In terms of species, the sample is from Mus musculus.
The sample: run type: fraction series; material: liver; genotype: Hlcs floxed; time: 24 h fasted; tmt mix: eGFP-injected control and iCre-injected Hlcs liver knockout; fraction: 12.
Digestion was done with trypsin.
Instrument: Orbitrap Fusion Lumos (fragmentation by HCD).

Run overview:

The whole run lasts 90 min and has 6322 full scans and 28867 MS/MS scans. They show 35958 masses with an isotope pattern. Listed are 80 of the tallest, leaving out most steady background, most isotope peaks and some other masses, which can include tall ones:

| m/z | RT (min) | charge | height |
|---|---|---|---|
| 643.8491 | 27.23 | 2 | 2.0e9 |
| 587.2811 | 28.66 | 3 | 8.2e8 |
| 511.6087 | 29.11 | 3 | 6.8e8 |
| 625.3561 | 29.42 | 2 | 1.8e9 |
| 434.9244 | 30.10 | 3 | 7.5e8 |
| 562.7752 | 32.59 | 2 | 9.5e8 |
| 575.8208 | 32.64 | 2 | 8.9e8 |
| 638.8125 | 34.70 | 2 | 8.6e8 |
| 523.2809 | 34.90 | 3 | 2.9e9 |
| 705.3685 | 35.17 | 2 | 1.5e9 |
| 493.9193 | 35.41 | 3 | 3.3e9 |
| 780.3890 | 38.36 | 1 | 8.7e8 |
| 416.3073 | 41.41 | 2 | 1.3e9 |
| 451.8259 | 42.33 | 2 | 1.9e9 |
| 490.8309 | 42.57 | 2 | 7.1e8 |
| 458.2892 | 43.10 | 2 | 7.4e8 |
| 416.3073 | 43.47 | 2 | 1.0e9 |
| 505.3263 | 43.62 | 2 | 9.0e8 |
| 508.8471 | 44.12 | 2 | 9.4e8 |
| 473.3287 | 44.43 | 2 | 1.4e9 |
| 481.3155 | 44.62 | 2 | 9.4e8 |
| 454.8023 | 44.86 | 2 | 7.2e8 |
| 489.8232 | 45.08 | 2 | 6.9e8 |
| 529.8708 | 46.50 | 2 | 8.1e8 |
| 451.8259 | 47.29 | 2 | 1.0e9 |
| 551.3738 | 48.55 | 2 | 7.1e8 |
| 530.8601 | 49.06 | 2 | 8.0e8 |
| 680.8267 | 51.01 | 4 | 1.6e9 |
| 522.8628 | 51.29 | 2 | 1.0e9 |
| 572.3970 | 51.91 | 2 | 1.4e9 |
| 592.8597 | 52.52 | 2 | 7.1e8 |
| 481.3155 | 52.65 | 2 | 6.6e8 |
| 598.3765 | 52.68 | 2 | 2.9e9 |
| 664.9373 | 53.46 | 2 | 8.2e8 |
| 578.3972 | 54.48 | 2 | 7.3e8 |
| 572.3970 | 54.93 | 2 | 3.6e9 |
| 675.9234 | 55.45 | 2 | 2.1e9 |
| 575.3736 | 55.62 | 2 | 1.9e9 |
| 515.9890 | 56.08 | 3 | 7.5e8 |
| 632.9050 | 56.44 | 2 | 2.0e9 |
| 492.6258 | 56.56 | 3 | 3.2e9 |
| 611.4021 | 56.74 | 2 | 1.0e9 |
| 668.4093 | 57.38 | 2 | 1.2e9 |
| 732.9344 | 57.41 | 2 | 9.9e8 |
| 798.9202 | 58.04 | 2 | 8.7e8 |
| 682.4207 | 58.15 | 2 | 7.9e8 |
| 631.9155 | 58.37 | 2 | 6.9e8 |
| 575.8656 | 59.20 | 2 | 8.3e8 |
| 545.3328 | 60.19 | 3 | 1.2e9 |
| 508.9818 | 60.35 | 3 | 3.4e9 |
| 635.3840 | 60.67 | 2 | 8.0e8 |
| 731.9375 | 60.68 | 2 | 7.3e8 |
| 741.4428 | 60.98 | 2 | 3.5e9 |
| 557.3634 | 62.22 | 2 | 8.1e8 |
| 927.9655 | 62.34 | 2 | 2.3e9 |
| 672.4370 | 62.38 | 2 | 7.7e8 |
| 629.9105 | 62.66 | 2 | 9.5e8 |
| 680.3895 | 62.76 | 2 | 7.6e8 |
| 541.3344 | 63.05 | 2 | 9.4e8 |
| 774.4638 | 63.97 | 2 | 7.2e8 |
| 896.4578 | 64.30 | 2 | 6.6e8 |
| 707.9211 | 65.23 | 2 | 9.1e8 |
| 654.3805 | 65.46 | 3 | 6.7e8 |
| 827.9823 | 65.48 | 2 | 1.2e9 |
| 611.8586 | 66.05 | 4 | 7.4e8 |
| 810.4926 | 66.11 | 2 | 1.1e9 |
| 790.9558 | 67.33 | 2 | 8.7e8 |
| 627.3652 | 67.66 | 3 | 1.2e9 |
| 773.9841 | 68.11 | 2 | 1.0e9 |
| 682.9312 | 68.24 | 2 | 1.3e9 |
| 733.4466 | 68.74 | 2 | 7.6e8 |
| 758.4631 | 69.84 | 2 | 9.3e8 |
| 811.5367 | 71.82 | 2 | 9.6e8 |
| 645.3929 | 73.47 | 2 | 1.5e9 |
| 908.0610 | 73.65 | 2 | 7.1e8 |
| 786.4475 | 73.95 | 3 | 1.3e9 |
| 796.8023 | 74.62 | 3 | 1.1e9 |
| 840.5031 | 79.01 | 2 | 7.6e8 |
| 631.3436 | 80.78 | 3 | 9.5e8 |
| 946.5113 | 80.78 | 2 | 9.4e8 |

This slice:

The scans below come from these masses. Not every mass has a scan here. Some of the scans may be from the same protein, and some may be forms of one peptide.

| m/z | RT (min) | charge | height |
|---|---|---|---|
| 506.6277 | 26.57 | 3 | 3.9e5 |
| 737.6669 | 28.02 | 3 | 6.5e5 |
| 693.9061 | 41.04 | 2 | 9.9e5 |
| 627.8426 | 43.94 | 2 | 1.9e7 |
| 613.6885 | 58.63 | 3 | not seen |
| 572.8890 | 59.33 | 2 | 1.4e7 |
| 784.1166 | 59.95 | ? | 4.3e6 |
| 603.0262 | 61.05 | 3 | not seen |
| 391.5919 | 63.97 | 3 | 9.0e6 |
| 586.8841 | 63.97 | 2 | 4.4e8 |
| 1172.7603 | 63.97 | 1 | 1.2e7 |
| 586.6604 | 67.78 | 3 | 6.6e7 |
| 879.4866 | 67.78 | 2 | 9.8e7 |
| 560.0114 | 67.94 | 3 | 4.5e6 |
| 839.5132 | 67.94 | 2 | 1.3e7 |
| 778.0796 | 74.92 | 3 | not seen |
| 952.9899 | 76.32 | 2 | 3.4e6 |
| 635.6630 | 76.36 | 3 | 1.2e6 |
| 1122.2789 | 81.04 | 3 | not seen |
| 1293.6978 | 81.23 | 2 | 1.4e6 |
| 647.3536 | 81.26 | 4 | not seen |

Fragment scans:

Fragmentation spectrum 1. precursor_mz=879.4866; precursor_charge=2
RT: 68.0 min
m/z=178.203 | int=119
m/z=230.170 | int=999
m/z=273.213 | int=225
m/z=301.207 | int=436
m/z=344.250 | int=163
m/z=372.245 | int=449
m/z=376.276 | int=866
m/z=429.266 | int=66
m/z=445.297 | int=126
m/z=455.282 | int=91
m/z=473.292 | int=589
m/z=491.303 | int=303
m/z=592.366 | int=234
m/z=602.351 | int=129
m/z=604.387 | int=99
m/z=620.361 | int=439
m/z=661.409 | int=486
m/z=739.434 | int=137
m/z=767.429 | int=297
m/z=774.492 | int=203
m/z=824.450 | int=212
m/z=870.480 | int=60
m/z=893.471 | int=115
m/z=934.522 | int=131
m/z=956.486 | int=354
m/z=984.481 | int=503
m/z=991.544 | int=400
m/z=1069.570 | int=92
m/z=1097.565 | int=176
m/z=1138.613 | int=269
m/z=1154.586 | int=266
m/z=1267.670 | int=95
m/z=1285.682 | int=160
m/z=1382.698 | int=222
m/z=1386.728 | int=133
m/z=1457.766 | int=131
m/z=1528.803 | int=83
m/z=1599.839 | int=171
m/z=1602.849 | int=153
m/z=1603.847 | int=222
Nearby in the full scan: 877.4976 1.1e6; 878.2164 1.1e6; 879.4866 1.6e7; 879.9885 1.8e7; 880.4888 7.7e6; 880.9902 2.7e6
Identified fragments: 376.276 -> y1 +K(tmt), 491.303 -> y2 +D, 604.387 -> y3 +I, 661.409 -> y4 +G, 774.492 -> y5 +I, 934.522 -> y6 +C(cam), 991.544 -> y7 +G, 1138.613 -> y8 +F, 1285.682 -> y9 +F, 1386.728 -> y10 +T, 1457.766 -> y11 +A, 301.207 -> b1 +(tmt)-A, 372.245 -> b2 +A, 473.292 -> b3 +T, 620.361 -> b4 +F, 767.429 -> b5 +F, 824.450 -> b6 +G, 984.481 -> b7 +C(cam), 1097.565 -> b8 +I, 1154.586 -> b9 +G, 1267.670 -> b10 +I, 1382.698 -> b11 +D, 455.282 -> b3-H2O, 602.351 -> b4-H2O, 273.213 -> a1, 344.250 -> a2, 445.297 -> a3, 592.366 -> a4, 739.434 -> a5, 956.486 -> a7, 1069.570 -> a8, 870.480 -> precursor-H2O²⁺, 230.170 -> whole tag
Suggested sequence: (tmt)-AATFFGC(cam)IGIDK(tmt)
P(correct): 99%

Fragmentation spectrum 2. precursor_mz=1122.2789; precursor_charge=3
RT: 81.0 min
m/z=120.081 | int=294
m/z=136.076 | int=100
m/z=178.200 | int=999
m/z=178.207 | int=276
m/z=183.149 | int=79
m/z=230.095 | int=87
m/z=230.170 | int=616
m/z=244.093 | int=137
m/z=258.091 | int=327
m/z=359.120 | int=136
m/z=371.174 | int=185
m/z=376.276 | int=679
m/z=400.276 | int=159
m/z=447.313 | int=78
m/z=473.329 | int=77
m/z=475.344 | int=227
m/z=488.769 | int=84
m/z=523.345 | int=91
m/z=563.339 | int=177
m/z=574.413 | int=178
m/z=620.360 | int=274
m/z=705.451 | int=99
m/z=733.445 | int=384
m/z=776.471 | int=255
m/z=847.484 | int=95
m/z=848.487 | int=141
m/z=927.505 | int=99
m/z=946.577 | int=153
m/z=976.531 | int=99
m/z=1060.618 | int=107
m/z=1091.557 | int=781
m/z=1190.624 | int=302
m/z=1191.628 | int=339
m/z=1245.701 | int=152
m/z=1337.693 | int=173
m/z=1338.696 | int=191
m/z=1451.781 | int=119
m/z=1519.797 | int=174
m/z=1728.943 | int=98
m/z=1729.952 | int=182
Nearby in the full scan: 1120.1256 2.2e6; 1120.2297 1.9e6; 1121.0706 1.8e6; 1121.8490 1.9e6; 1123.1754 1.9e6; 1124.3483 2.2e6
Identified fragments: 376.276 -> y1 +K(tmt), 475.344 -> y2 +V, 574.413 -> y3 +V, 776.471 -> y5 +SD, 946.577 -> y7 +GI, 1060.618 -> y8 +N, 1245.701 -> y10 +GQ, 1728.943 -> y14, 400.276 -> b2 +(tmt)-GL, 563.339 -> b3 +Y, 620.360 -> b4 +G, 733.445 -> b5 +I, 847.484 -> b6 +N, 976.531 -> b7 +E, 1091.557 -> b8 +D, 1190.624 -> b9 +V, 1337.693 -> b10 +F, 1519.797 -> b12-H2O, 705.451 -> a5, 230.095 -> internal PC(cam)-CO, 244.093 -> internal NE, 258.091 -> internal PC(cam), 359.120 -> internal NED, 371.174 -> internal PC(cam)I, 120.081 -> imm. F, 136.076 -> imm. Y, 230.170 -> whole tag, 1191.628 -> b9 isotope, 1338.696 -> b10 isotope, 1729.952 -> y14 isotope
Suggested sequence: (tmt)-GLYGINEDVFLSVPC(cam)ILGQNGISDVVK(tmt)
P(correct): 99%

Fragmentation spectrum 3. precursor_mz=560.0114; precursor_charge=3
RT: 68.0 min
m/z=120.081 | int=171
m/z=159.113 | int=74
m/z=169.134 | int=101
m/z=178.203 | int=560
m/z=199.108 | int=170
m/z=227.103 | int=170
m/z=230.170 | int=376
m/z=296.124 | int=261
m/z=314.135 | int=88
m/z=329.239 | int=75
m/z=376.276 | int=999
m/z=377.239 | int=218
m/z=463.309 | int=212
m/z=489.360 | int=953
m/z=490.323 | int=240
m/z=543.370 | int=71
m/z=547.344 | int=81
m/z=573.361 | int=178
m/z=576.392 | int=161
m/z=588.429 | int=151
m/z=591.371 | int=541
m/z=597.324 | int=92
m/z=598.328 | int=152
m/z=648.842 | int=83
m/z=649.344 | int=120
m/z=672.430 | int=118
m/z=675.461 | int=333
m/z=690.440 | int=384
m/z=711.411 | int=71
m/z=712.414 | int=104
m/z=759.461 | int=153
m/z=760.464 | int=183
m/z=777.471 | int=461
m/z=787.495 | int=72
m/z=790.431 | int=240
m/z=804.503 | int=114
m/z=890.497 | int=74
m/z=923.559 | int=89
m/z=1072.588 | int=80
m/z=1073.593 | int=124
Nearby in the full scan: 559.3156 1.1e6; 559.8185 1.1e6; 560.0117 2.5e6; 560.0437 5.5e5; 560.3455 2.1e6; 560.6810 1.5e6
Identified fragments: 376.276 -> y1 +K(tmt), 489.360 -> y2 +L, 588.429 -> y3 +V, 675.461 -> y4 +S, 804.503 -> y5 +E, 377.239 -> b1 +(tmt)-F, 490.323 -> b2 +L, 591.371 -> b3 +T, 690.440 -> b4 +V, 777.471 -> b5 +S, 573.361 -> b3-H2O, 672.430 -> b4-H2O, 759.461 -> b5-H2O, 1072.588 -> b8-H2O, 199.108 -> internal PE-CO, 227.103 -> internal PE, 296.124 -> internal SPE-H2O, 314.135 -> internal SPE, 120.081 -> imm. F, 230.170 -> whole tag
Suggested sequence: (tmt)-FLTVSPESVLK(tmt)
P(correct): 99%

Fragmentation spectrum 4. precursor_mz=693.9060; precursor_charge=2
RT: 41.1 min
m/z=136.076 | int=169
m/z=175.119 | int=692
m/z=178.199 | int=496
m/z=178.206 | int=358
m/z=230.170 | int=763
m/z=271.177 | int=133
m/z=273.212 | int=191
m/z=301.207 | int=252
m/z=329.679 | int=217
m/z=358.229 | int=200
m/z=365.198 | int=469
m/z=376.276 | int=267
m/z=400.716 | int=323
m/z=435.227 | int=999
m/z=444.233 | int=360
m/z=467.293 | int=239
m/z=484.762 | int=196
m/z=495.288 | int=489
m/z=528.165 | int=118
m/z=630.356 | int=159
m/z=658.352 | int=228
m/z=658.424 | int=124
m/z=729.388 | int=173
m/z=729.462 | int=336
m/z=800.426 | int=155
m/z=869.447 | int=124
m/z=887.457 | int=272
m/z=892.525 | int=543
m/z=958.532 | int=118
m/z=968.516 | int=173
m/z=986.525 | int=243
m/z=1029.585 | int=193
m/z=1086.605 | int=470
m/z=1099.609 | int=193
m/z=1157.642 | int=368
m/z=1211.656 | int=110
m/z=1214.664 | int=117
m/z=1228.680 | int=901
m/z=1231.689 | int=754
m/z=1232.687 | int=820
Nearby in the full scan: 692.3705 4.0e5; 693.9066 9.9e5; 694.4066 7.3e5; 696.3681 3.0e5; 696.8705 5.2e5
Identified fragments: 175.119 -> y1 +R, 658.424 -> y6, 729.462 -> y7 +A, 892.525 -> y8 +Y, 1029.585 -> y9 +H, 1086.605 -> y10 +G, 301.207 -> b1 +(tmt)-A, 358.229 -> b2 +G, 495.288 -> b3 +H, 658.352 -> b4 +Y, 729.388 -> b5 +A, 365.198 -> b5²⁺, 800.426 -> b6 +A, 400.716 -> b6²⁺, 887.457 -> b7 +S, 444.233 -> b7²⁺, 986.525 -> b8 +V, 1099.609 -> b9 +I, 271.177 -> y2-NH3, 869.447 -> b7-H2O, 435.227 -> b7-H2O²⁺, 968.516 -> b8-H2O, 484.762 -> b8-H2O²⁺, 273.212 -> a1, 467.293 -> a3, 630.356 -> a4, 958.532 -> a8, 136.076 -> imm. Y, 230.170 -> whole tag
Suggested sequence: (tmt)-AGHYAASVIIR
P(correct): 99%

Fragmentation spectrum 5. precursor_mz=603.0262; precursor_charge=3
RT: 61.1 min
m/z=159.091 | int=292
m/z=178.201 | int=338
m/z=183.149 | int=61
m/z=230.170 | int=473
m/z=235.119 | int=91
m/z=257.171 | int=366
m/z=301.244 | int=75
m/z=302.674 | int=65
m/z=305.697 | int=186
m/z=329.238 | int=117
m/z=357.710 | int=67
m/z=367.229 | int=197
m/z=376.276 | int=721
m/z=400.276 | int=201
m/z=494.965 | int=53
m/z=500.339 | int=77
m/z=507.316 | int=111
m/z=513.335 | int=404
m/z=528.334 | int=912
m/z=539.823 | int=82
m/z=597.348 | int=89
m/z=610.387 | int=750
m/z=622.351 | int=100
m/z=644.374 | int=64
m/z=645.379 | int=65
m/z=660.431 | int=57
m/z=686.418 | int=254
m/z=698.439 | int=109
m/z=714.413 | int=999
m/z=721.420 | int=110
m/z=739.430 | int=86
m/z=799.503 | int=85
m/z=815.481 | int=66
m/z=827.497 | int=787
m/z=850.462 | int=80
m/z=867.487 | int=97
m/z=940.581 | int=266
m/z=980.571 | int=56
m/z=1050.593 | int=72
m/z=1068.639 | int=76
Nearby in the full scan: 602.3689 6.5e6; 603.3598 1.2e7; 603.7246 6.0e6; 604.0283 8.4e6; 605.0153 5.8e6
Identified fragments: 376.276 -> y1 +K(tmt), 513.335 -> y2 +H, 257.171 -> y2²⁺, 610.387 -> y3 +P, 305.697 -> y3²⁺, 739.430 -> y4 +E, 867.487 -> y5 +Q, 980.571 -> y6 +I, 329.238 -> b1 +(tmt)-V, 400.276 -> b2 +A, 528.334 -> b3 +Q, 714.413 -> b4 +W, 827.497 -> b5 +L, 940.581 -> b6 +I, 1068.639 -> b7 +Q, 721.420 -> y4-H2O, 850.462 -> y5-NH3, 301.244 -> a1, 500.339 -> a3, 686.418 -> a4, 799.503 -> a5, 597.348 -> precursor-NH3³⁺, 235.119 -> internal PH, 159.091 -> imm. W, 230.170 -> whole tag
Suggested sequence: (tmt)-VAQWLIQEPHK(tmt)
P(correct): 99%

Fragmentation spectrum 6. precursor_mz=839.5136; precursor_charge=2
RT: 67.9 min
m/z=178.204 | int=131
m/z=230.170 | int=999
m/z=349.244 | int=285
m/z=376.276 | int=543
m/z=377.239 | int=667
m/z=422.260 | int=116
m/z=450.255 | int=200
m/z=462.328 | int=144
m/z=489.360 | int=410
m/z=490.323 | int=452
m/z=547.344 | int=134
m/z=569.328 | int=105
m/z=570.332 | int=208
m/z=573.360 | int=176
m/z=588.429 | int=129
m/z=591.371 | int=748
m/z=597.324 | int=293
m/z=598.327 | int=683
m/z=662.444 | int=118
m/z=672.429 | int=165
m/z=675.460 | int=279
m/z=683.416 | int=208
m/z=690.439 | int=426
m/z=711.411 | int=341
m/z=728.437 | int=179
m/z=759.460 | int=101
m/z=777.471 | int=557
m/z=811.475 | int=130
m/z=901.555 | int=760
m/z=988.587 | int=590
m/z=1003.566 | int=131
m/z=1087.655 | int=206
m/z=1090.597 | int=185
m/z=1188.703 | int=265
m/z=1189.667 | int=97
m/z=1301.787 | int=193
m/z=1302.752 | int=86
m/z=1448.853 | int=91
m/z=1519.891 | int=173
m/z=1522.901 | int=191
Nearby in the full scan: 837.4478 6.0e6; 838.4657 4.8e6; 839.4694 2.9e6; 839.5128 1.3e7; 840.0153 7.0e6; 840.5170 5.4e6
Same neutral mass as scan 3, in a different charge state and at about the same time. Recurring here: that scan's b2, b3, b4, b5, y1, y2, y3 and y4.
Identified fragments: 376.276 -> y1 +K(tmt), 489.360 -> y2 +L, 588.429 -> y3 +V, 675.460 -> y4 +S, 901.555 -> y6 +PE, 988.587 -> y7 +S, 1087.655 -> y8 +V, 1188.703 -> y9 +T, 1301.787 -> y10 +L, 377.239 -> b1 +(tmt)-F, 490.323 -> b2 +L, 591.371 -> b3 +T, 690.439 -> b4 +V, 777.471 -> b5 +S, 1003.566 -> b7 +PE, 1090.597 -> b8 +S, 1189.667 -> b9 +V, 1302.752 -> b10 +L, 573.360 -> b3-H2O, 672.429 -> b4-H2O, 759.460 -> b5-H2O, 349.244 -> a1, 462.328 -> a2, 662.444 -> a4, 230.170 -> whole tag
Suggested sequence: (tmt)-FLTVSPESVLK(tmt)
P(correct): 99%

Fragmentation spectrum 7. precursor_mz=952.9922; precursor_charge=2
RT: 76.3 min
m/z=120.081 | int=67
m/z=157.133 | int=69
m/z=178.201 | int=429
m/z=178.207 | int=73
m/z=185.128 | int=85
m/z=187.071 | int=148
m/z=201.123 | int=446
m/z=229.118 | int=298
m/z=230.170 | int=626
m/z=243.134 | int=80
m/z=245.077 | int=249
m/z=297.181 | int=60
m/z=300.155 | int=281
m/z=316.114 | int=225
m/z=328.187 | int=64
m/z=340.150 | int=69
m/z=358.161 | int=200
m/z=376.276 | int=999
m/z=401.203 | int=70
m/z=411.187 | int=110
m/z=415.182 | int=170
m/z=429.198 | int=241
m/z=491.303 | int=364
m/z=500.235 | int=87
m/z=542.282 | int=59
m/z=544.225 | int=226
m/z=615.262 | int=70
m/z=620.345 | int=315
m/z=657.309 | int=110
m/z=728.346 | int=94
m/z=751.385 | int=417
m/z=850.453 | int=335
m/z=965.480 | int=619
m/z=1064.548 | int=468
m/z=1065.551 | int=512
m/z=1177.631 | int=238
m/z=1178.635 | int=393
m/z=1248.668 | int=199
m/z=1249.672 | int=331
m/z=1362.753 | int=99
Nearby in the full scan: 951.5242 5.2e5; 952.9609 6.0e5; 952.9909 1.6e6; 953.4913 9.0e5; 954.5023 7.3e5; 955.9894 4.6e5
Identified fragments: 376.276 -> y1 +K(tmt), 491.303 -> y2 +D, 620.345 -> y3 +E, 751.385 -> y4 +M, 850.453 -> y5 +V, 965.480 -> y6 +D, 1064.548 -> y7 +V, 1177.631 -> y8 +L, 1248.668 -> y9 +A, 229.118 -> b2 +DL, 300.155 -> b3 +A, 415.182 -> b4 +D, 544.225 -> b5 +E, 657.309 -> b6 +L, 728.346 -> b7 +A, 201.123 -> a2, 157.133 -> internal LA-CO, 185.128 -> internal LA, 187.071 -> internal AD, 243.134 -> internal EL, 245.077 -> internal DE, 316.114 -> internal ADE, 328.187 -> internal LVD, 340.150 -> internal DEL-H2O, 358.161 -> internal DEL, 429.198 -> internal LADE, 230.170 -> whole tag, 1065.551 -> y7 isotope
Suggested sequence: DLADELALVDVMEDK(tmt)
P(correct): 99%

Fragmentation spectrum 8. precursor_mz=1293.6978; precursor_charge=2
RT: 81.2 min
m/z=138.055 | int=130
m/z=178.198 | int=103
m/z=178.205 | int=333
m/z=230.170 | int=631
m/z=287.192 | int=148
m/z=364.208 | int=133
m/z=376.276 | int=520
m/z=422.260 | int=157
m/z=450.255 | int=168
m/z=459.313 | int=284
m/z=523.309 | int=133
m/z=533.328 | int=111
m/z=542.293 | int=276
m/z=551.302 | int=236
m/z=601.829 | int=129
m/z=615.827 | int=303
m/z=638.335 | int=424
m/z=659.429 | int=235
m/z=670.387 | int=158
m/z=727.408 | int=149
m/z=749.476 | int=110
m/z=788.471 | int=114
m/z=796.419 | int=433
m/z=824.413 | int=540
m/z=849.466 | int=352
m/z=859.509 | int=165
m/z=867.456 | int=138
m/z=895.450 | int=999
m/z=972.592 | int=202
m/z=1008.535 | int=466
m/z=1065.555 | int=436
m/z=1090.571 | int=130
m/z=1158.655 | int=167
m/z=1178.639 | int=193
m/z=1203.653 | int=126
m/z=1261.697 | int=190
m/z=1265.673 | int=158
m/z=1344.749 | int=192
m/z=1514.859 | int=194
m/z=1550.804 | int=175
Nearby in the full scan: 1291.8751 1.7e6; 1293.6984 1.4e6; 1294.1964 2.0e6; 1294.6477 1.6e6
Identified fragments: 376.276 -> y1 +K(tmt), 523.309 -> y2 +M(ox), 287.192 -> b1 +(tmt)-G, 450.255 -> b2 +Y, 551.302 -> b3 +T, 638.335 -> b4 +S, 824.413 -> b5 +W, 895.450 -> b6 +A, 1008.535 -> b7 +I, 1065.555 -> b8 +G, 1178.639 -> b9 +L, 1265.673 -> b10 +S, 1550.804 -> b13 +VAD, 459.313 -> y2-CH4SO, 659.429 -> y4-CH4SO, 788.471 -> y5-CH4SO, 859.509 -> y6-CH4SO, 972.592 -> y7-CH4SO, 1158.655 -> y9-CH4SO, 1344.749 -> y11-CH4SO, 1514.859 -> y13-CH4SO, 422.260 -> a2, 796.419 -> a5, 867.456 -> a6, 1261.697 -> precursor-CH4SO²⁺, 230.170 -> whole tag
Suggested sequence: (tmt)-GYTSWAIGLSVADLAESIM(ox)K(tmt)
P(correct): 99%

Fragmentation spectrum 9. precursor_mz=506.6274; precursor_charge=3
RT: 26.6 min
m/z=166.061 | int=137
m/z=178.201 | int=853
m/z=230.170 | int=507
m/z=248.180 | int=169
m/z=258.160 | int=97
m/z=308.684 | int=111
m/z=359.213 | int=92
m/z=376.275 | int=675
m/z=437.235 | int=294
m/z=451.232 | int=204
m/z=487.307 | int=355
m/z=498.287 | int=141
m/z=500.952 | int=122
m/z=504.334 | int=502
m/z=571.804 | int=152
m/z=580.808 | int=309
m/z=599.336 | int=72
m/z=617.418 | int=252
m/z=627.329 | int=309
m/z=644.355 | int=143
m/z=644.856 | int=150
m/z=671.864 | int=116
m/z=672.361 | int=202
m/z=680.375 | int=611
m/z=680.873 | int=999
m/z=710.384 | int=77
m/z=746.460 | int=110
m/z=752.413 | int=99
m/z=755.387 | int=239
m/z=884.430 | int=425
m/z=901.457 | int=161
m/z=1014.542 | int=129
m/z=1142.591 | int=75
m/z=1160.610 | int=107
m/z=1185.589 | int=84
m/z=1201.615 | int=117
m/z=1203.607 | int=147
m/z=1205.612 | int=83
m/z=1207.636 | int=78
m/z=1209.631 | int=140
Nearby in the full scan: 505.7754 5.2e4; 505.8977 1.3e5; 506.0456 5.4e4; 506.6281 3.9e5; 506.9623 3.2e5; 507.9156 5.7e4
Identified fragments: 376.275 -> y1 +K(tmt), 504.334 -> y2 +Q, 617.418 -> y3 +L, 746.460 -> y4 +E, 359.213 -> b1 +(tmt)-E, 258.160 -> b2²⁺ +R, 644.355 -> b3 +E, 901.457 -> b5 +QE, 451.232 -> b5²⁺, 1014.542 -> b6 +L, 1142.591 -> b7 +Q, 571.804 -> b7²⁺, 487.307 -> y2-NH3, 498.287 -> b2-NH3, 627.329 -> b3-NH3, 755.387 -> b4-NH3, 884.430 -> b5-NH3, 500.952 -> precursor-NH3³⁺, 230.170 -> whole tag
Suggested sequence: (tmt)-EREQELQK(tmt)
P(correct): 99%

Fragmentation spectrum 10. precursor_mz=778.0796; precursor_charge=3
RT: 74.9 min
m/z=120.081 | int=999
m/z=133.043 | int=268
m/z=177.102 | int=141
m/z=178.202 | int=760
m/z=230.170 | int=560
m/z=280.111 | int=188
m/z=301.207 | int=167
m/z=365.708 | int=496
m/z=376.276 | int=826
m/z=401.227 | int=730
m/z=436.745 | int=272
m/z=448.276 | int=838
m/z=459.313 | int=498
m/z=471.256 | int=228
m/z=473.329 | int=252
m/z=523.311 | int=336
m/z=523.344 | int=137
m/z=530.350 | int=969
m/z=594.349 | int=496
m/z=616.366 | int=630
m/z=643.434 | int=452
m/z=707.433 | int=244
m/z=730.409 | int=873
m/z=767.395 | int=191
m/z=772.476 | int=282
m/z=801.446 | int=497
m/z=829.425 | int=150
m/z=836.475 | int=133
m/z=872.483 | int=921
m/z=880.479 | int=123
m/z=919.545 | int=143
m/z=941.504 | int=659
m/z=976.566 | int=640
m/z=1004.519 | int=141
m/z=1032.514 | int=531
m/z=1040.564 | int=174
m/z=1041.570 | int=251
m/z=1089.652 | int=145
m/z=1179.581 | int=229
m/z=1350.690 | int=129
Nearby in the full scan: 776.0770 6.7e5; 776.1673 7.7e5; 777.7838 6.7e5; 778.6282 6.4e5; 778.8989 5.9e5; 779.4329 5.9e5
Identified fragments: 376.276 -> y1 +K(tmt), 523.311 -> y2 +M(ox), 594.349 -> y3 +A, 707.433 -> y4 +I, 836.475 -> y5 +E, 1040.564 -> y7 +GF, 301.207 -> b1 +(tmt)-A, 448.276 -> b2 +F, 616.366 -> b4 +PA, 730.409 -> b5 +N, 801.446 -> b6 +A, 872.483 -> b7 +A, 1032.514 -> b8 +C(cam), 1179.581 -> b9 +F, 459.313 -> y2-CH4SO, 530.350 -> y3-CH4SO, 643.434 -> y4-CH4SO, 772.476 -> y5-CH4SO, 919.545 -> y6-CH4SO, 976.566 -> y7-CH4SO, 1089.652 -> y8-CH4SO, 1004.519 -> a8, 120.081 -> imm. F, 133.043 -> imm. C(cam), 230.170 -> whole tag
Suggested sequence: (tmt)-AFPANAAC(cam)FLGFEIAM(ox)K(tmt)
P(correct): 99%

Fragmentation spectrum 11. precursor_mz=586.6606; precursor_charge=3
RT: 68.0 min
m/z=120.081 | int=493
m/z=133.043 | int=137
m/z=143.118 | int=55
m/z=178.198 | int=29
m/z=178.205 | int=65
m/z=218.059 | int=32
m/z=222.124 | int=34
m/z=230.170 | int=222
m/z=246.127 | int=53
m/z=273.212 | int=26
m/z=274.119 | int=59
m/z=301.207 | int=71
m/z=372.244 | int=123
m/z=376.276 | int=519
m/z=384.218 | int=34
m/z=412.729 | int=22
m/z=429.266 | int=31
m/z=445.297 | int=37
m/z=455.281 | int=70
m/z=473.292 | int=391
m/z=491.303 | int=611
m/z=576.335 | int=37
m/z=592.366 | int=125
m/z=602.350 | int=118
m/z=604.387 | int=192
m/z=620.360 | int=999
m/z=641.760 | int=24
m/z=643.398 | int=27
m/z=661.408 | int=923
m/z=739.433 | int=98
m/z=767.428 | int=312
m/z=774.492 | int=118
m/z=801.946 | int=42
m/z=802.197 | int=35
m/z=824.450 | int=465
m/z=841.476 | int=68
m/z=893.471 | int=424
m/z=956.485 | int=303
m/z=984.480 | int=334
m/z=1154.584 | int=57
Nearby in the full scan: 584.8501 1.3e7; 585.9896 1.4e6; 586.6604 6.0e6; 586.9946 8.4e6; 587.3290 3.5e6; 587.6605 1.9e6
The same neutral mass as scan 1, in a different charge state and at about the same time. The peaks in common include scan 1's b6, b7, b9, y1, y2, y3, y4 and y5.
Identified fragments: 376.276 -> y1 +K(tmt), 491.303 -> y2 +D, 604.387 -> y3 +I, 661.408 -> y4 +G, 774.492 -> y5 +I, 301.207 -> b1 +(tmt)-A, 372.244 -> b2 +A, 473.292 -> b3 +T, 620.360 -> b4 +F, 767.428 -> b5 +F, 824.450 -> b6 +G, 984.480 -> b7 +C(cam), 1154.584 -> b9 +IG, 643.398 -> y4-H2O, 455.281 -> b3-H2O, 602.350 -> b4-H2O, 273.212 -> a1, 445.297 -> a3, 592.366 -> a4, 739.433 -> a5, 956.485 -> a7, 218.059 -> internal GC(cam), 120.081 -> imm. F, 133.043 -> imm. C(cam), 230.170 -> whole tag
Suggested sequence: (tmt)-AATFFGC(cam)IGIDK(tmt)
P(correct): 99%

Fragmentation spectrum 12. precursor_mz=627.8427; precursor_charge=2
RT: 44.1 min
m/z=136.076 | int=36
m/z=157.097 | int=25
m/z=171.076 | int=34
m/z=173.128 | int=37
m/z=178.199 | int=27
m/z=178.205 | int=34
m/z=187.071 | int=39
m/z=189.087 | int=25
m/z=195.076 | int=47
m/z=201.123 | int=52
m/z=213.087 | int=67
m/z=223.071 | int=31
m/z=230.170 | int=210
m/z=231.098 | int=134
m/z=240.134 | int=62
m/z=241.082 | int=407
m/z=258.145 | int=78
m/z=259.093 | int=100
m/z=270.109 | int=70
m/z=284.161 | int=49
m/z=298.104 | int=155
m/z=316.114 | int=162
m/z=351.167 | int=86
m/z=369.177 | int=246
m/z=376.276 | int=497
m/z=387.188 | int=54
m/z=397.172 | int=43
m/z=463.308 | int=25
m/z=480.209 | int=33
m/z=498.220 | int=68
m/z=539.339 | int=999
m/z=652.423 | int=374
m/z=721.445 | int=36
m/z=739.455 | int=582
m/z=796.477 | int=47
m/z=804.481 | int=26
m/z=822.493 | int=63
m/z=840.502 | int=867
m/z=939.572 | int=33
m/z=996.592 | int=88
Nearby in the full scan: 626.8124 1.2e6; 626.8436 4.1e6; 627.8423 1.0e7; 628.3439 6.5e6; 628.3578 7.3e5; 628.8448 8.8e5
Identified fragments: 376.276 -> y1 +K(tmt), 539.339 -> y2 +Y, 652.423 -> y3 +L, 739.455 -> y4 +S, 840.502 -> y5 +T, 939.572 -> y6 +V, 996.592 -> y7 +G, 259.093 -> b2 +EE, 316.114 -> b3 +G, 721.445 -> y4-H2O, 822.493 -> y5-H2O, 241.082 -> b2-H2O, 298.104 -> b3-H2O, 397.172 -> b4-H2O, 498.220 -> b5-H2O, 231.098 -> a2, 157.097 -> internal GV, 171.076 -> internal TS-H2O, 173.128 -> internal VT-CO, 187.071 -> internal EG, 189.087 -> internal TS, 201.123 -> internal VT, 240.134 -> internal GVT-H2O, 258.145 -> internal GVT, 387.188 -> internal EGVT, 136.076 -> imm. Y, 230.170 -> whole tag
Suggested sequence: EEGVTSLYK(tmt)
P(correct): 99%

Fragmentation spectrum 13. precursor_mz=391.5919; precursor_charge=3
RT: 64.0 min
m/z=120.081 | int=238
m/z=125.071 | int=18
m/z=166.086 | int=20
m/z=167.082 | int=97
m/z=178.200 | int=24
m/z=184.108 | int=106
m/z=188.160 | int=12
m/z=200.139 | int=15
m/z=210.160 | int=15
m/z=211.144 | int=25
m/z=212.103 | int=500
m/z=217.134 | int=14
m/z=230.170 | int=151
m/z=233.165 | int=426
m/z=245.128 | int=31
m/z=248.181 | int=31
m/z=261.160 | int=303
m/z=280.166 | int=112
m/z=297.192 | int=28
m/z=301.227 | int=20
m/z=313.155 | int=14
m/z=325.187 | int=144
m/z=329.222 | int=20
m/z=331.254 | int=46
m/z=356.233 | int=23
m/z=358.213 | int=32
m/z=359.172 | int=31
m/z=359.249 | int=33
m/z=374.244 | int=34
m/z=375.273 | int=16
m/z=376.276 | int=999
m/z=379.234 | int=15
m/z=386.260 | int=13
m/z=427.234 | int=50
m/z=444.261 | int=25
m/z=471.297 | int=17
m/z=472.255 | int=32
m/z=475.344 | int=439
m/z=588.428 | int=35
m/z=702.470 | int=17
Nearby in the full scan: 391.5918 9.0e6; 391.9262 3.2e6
Identified fragments: 376.276 -> y1 +K(tmt), 475.344 -> y2 +V, 588.428 -> y3 +I, 702.470 -> y4 +N, 261.160 -> b2 +FI, 374.244 -> b3 +I, 471.297 -> b4 +P, 359.249 -> y1-NH3, 356.233 -> b3-H2O, 233.165 -> a2, 184.108 -> internal PN-CO, 211.144 -> internal IP, 212.103 -> internal PN, 325.187 -> internal IPN, 120.081 -> imm. F, 230.170 -> whole tag
Suggested sequence: FIIPNIVK(tmt)
P(correct): 99%

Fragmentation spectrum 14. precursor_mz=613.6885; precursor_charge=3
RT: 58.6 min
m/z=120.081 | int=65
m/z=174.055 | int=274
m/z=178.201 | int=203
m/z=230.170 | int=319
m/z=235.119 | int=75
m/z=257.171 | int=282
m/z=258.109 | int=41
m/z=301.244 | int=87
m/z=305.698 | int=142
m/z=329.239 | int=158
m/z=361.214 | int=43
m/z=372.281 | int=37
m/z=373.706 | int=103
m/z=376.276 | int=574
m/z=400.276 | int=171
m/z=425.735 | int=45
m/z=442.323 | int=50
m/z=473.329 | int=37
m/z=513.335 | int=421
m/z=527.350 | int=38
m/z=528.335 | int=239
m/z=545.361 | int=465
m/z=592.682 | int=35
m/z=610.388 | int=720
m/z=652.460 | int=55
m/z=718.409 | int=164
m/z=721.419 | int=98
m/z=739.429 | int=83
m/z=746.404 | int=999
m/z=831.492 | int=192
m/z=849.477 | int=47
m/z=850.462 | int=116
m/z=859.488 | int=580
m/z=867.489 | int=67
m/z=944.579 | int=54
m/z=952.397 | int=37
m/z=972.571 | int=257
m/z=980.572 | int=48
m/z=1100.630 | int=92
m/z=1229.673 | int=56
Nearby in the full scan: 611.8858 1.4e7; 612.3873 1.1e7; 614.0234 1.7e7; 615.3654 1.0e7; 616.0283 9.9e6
Against scan 5, this peptide measures about 31.99 Da heavier. Shared peaks include that scan's y1, y2, y2²⁺, y3, y3²⁺, y4, y5 and y6. Moved by the same mass: scan 5's b4 to 746.404, b5 to 859.488, b6 to 972.571, b7 to 1100.630.
Identified fragments: 376.276 -> y1 +K(tmt), 513.335 -> y2 +H, 257.171 -> y2²⁺, 610.388 -> y3 +P, 305.698 -> y3²⁺, 739.429 -> y4 +E, 867.489 -> y5 +Q, 980.572 -> y6 +I, 329.239 -> b1 +(tmt)-V, 400.276 -> b2 +A, 528.335 -> b3 +Q, 746.404 -> b4 +W(diox), 859.488 -> b5 +L, 972.571 -> b6 +I, 1100.630 -> b7 +Q, 1229.673 -> b8 +E, 721.419 -> y4-H2O, 361.214 -> y4-H2O²⁺, 849.477 -> y5-H2O, 850.462 -> y5-NH3, 425.735 -> y5-NH3²⁺, 301.244 -> a1, 372.281 -> a2, 718.409 -> a4, 831.492 -> a5, 944.579 -> a6, 235.119 -> internal PH, 258.109 -> internal QE, 230.170 -> whole tag
Suggested sequence: (tmt)-VAQW(diox)LIQEPHK(tmt)
P(correct): 90%

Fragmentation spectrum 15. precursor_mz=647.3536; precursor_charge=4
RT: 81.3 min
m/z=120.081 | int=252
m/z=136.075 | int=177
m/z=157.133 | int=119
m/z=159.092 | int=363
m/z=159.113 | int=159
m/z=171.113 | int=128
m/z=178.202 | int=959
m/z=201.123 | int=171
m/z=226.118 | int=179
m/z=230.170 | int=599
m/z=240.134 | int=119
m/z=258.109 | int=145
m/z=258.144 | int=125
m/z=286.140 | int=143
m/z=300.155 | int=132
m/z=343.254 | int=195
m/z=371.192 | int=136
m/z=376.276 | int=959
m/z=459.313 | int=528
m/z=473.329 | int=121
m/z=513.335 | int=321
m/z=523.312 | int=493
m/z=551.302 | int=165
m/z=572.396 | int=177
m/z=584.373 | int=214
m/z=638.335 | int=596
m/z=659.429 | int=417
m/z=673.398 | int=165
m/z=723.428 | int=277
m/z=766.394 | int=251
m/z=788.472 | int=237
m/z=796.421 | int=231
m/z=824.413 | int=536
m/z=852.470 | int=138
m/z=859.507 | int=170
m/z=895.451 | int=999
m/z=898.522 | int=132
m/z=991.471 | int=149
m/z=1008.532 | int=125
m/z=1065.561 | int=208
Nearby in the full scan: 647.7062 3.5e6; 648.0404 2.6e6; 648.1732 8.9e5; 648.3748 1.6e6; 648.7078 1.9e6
Same neutral mass as scan 8, in a different charge state and at about the same time. Shared peaks include that scan's b3, b4, b5, b6, b7, b8, y1 and y2.
Identified fragments: 376.276 -> y1 +K(tmt), 523.312 -> y2 +M(ox), 723.428 -> y4 +SI, 852.470 -> y5 +E, 551.302 -> b3 +(tmt)-GYT, 638.335 -> b4 +S, 824.413 -> b5 +W, 895.451 -> b6 +A, 1008.532 -> b7 +I, 1065.561 -> b8 +G, 459.313 -> y2-CH4SO, 572.396 -> y3-CH4SO, 659.429 -> y4-CH4SO, 788.472 -> y5-CH4SO, 859.507 -> y6-CH4SO, 796.421 -> a5, 171.113 -> internal IG, 201.123 -> internal LS, 240.134 -> internal GLS-H2O, 258.144 -> internal GLS, 286.140 -> internal VAD, 300.155 -> internal ADL, 371.192 -> internal ADLA, 136.075 -> imm. Y, 159.092 -> imm. W, 230.170 -> whole tag
Suggested sequence: (tmt)-GYTSWAIGLSVADLAESIM(ox)K(tmt)
P(correct): 99%

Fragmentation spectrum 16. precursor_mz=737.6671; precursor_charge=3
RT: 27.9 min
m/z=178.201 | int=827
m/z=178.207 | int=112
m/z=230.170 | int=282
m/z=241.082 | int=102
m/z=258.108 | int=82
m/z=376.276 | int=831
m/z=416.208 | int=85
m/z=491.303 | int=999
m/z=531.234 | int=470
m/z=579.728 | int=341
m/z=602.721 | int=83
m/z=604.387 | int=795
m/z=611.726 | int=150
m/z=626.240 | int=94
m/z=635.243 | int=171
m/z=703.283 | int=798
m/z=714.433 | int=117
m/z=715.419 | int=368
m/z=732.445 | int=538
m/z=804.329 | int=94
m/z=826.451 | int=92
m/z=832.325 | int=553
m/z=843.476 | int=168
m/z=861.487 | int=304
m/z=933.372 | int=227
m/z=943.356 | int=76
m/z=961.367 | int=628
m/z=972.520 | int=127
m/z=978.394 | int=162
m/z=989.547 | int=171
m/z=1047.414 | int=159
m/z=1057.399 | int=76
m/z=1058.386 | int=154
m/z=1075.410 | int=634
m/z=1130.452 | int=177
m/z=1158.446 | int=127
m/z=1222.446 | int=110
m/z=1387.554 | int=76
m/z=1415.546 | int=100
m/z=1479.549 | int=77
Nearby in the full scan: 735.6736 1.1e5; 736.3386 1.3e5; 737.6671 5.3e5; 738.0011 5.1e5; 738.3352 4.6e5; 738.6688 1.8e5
Identified fragments: 376.276 -> y1 +K(tmt), 491.303 -> y2 +D, 604.387 -> y3 +L, 732.445 -> y4 +Q, 861.487 -> y5 +E, 989.547 -> y6 +Q, 416.208 -> b3 +RVC(cam), 531.234 -> b4 +D, 703.283 -> b6 +GD, 832.325 -> b7 +E, 961.367 -> b8 +E, 1075.410 -> b9 +N, 1222.446 -> b10 +M(ox), 611.726 -> b10²⁺, 1479.549 -> b12 +QE, 714.433 -> y4-H2O, 715.419 -> y4-NH3, 843.476 -> y5-H2O, 972.520 -> y6-NH3, 943.356 -> b8-H2O, 1057.399 -> b9-H2O, 1058.386 -> b9-NH3, 1158.446 -> b10-CH4SO, 602.721 -> b10-H2O²⁺, 1415.546 -> b12-CH4SO, 804.329 -> a7, 933.372 -> a8, 1047.414 -> a9, 258.108 -> internal QE, 230.170 -> whole tag
Suggested sequence: RVC(cam)DGDEENM(ox)QEQLDK(tmt)
P(correct): 99%

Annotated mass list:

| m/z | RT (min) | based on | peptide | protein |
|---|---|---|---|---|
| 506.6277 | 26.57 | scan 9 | (tmt)-EREQELQK(tmt) | Spta1 |
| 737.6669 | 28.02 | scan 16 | RVC(cam)DGDEENM(ox)QEQLDK(tmt) | Spta1 |
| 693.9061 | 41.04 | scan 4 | (tmt)-AGHYAASVIIR | Adk |
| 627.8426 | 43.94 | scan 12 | EEGVTSLYK(tmt) | Slc25a20 |
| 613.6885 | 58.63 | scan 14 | (tmt)-VAQW(diox)LIQEPHK(tmt) | Adk |
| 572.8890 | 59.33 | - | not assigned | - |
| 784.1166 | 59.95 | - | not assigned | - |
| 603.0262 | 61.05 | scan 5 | (tmt)-VAQWLIQEPHK(tmt) | Adk |
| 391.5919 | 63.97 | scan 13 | FIIPNIVK(tmt) | Ldha |
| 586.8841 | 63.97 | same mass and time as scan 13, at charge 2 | FIIPNIVK(tmt) | Ldha |
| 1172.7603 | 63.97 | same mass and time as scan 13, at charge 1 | FIIPNIVK(tmt) | Ldha |
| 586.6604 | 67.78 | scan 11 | (tmt)-AATFFGC(cam)IGIDK(tmt) | Adk |
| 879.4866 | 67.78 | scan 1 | (tmt)-AATFFGC(cam)IGIDK(tmt) | Adk |
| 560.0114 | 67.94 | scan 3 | (tmt)-FLTVSPESVLK(tmt) | Adk |
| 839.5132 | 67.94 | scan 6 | (tmt)-FLTVSPESVLK(tmt) | Adk |
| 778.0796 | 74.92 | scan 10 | (tmt)-AFPANAAC(cam)FLGFEIAM(ox)K(tmt) | Slc25a20 |
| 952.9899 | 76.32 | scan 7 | DLADELALVDVMEDK(tmt) | Ldha |
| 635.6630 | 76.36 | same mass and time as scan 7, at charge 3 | DLADELALVDVMEDK(tmt) | Ldha |
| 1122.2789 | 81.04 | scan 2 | (tmt)-GLYGINEDVFLSVPC(cam)ILGQNGISDVVK(tmt) | Ldha |
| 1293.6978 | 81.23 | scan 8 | (tmt)-GYTSWAIGLSVADLAESIM(ox)K(tmt) | Ldha |
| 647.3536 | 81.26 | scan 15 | (tmt)-GYTSWAIGLSVADLAESIM(ox)K(tmt) | Ldha |

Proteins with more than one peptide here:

- Scans 1, 3, 4, 5, 6, 11 and 14: 4 peptides of Adenosine kinase (Adk, P55264). These scans cover residues 88-110, 187-197 and 338-348 of its 361 residues.
- Scans 2, 7, 8, 13 and 15: 4 peptides of L-lactate dehydrogenase A chain (Ldha, P06151). These scans cover residues 43-57, 119-126, 246-265 and 279-305 of its 332 residues.
- Scans 9 and 16: 2 peptides of Spectrin alpha chain, erythrocytic 1 (Spta1, P08032). These scans cover residues 1567-1582 and 2136-2143 of its 2415 residues.
- Scans 10 and 12: 2 peptides of Mitochondrial carnitine/acylcarnitine carrier protein (Slc25a20, Q9Z2Z6). These scans cover residues 259-267 and 276-292 of its 301 residues.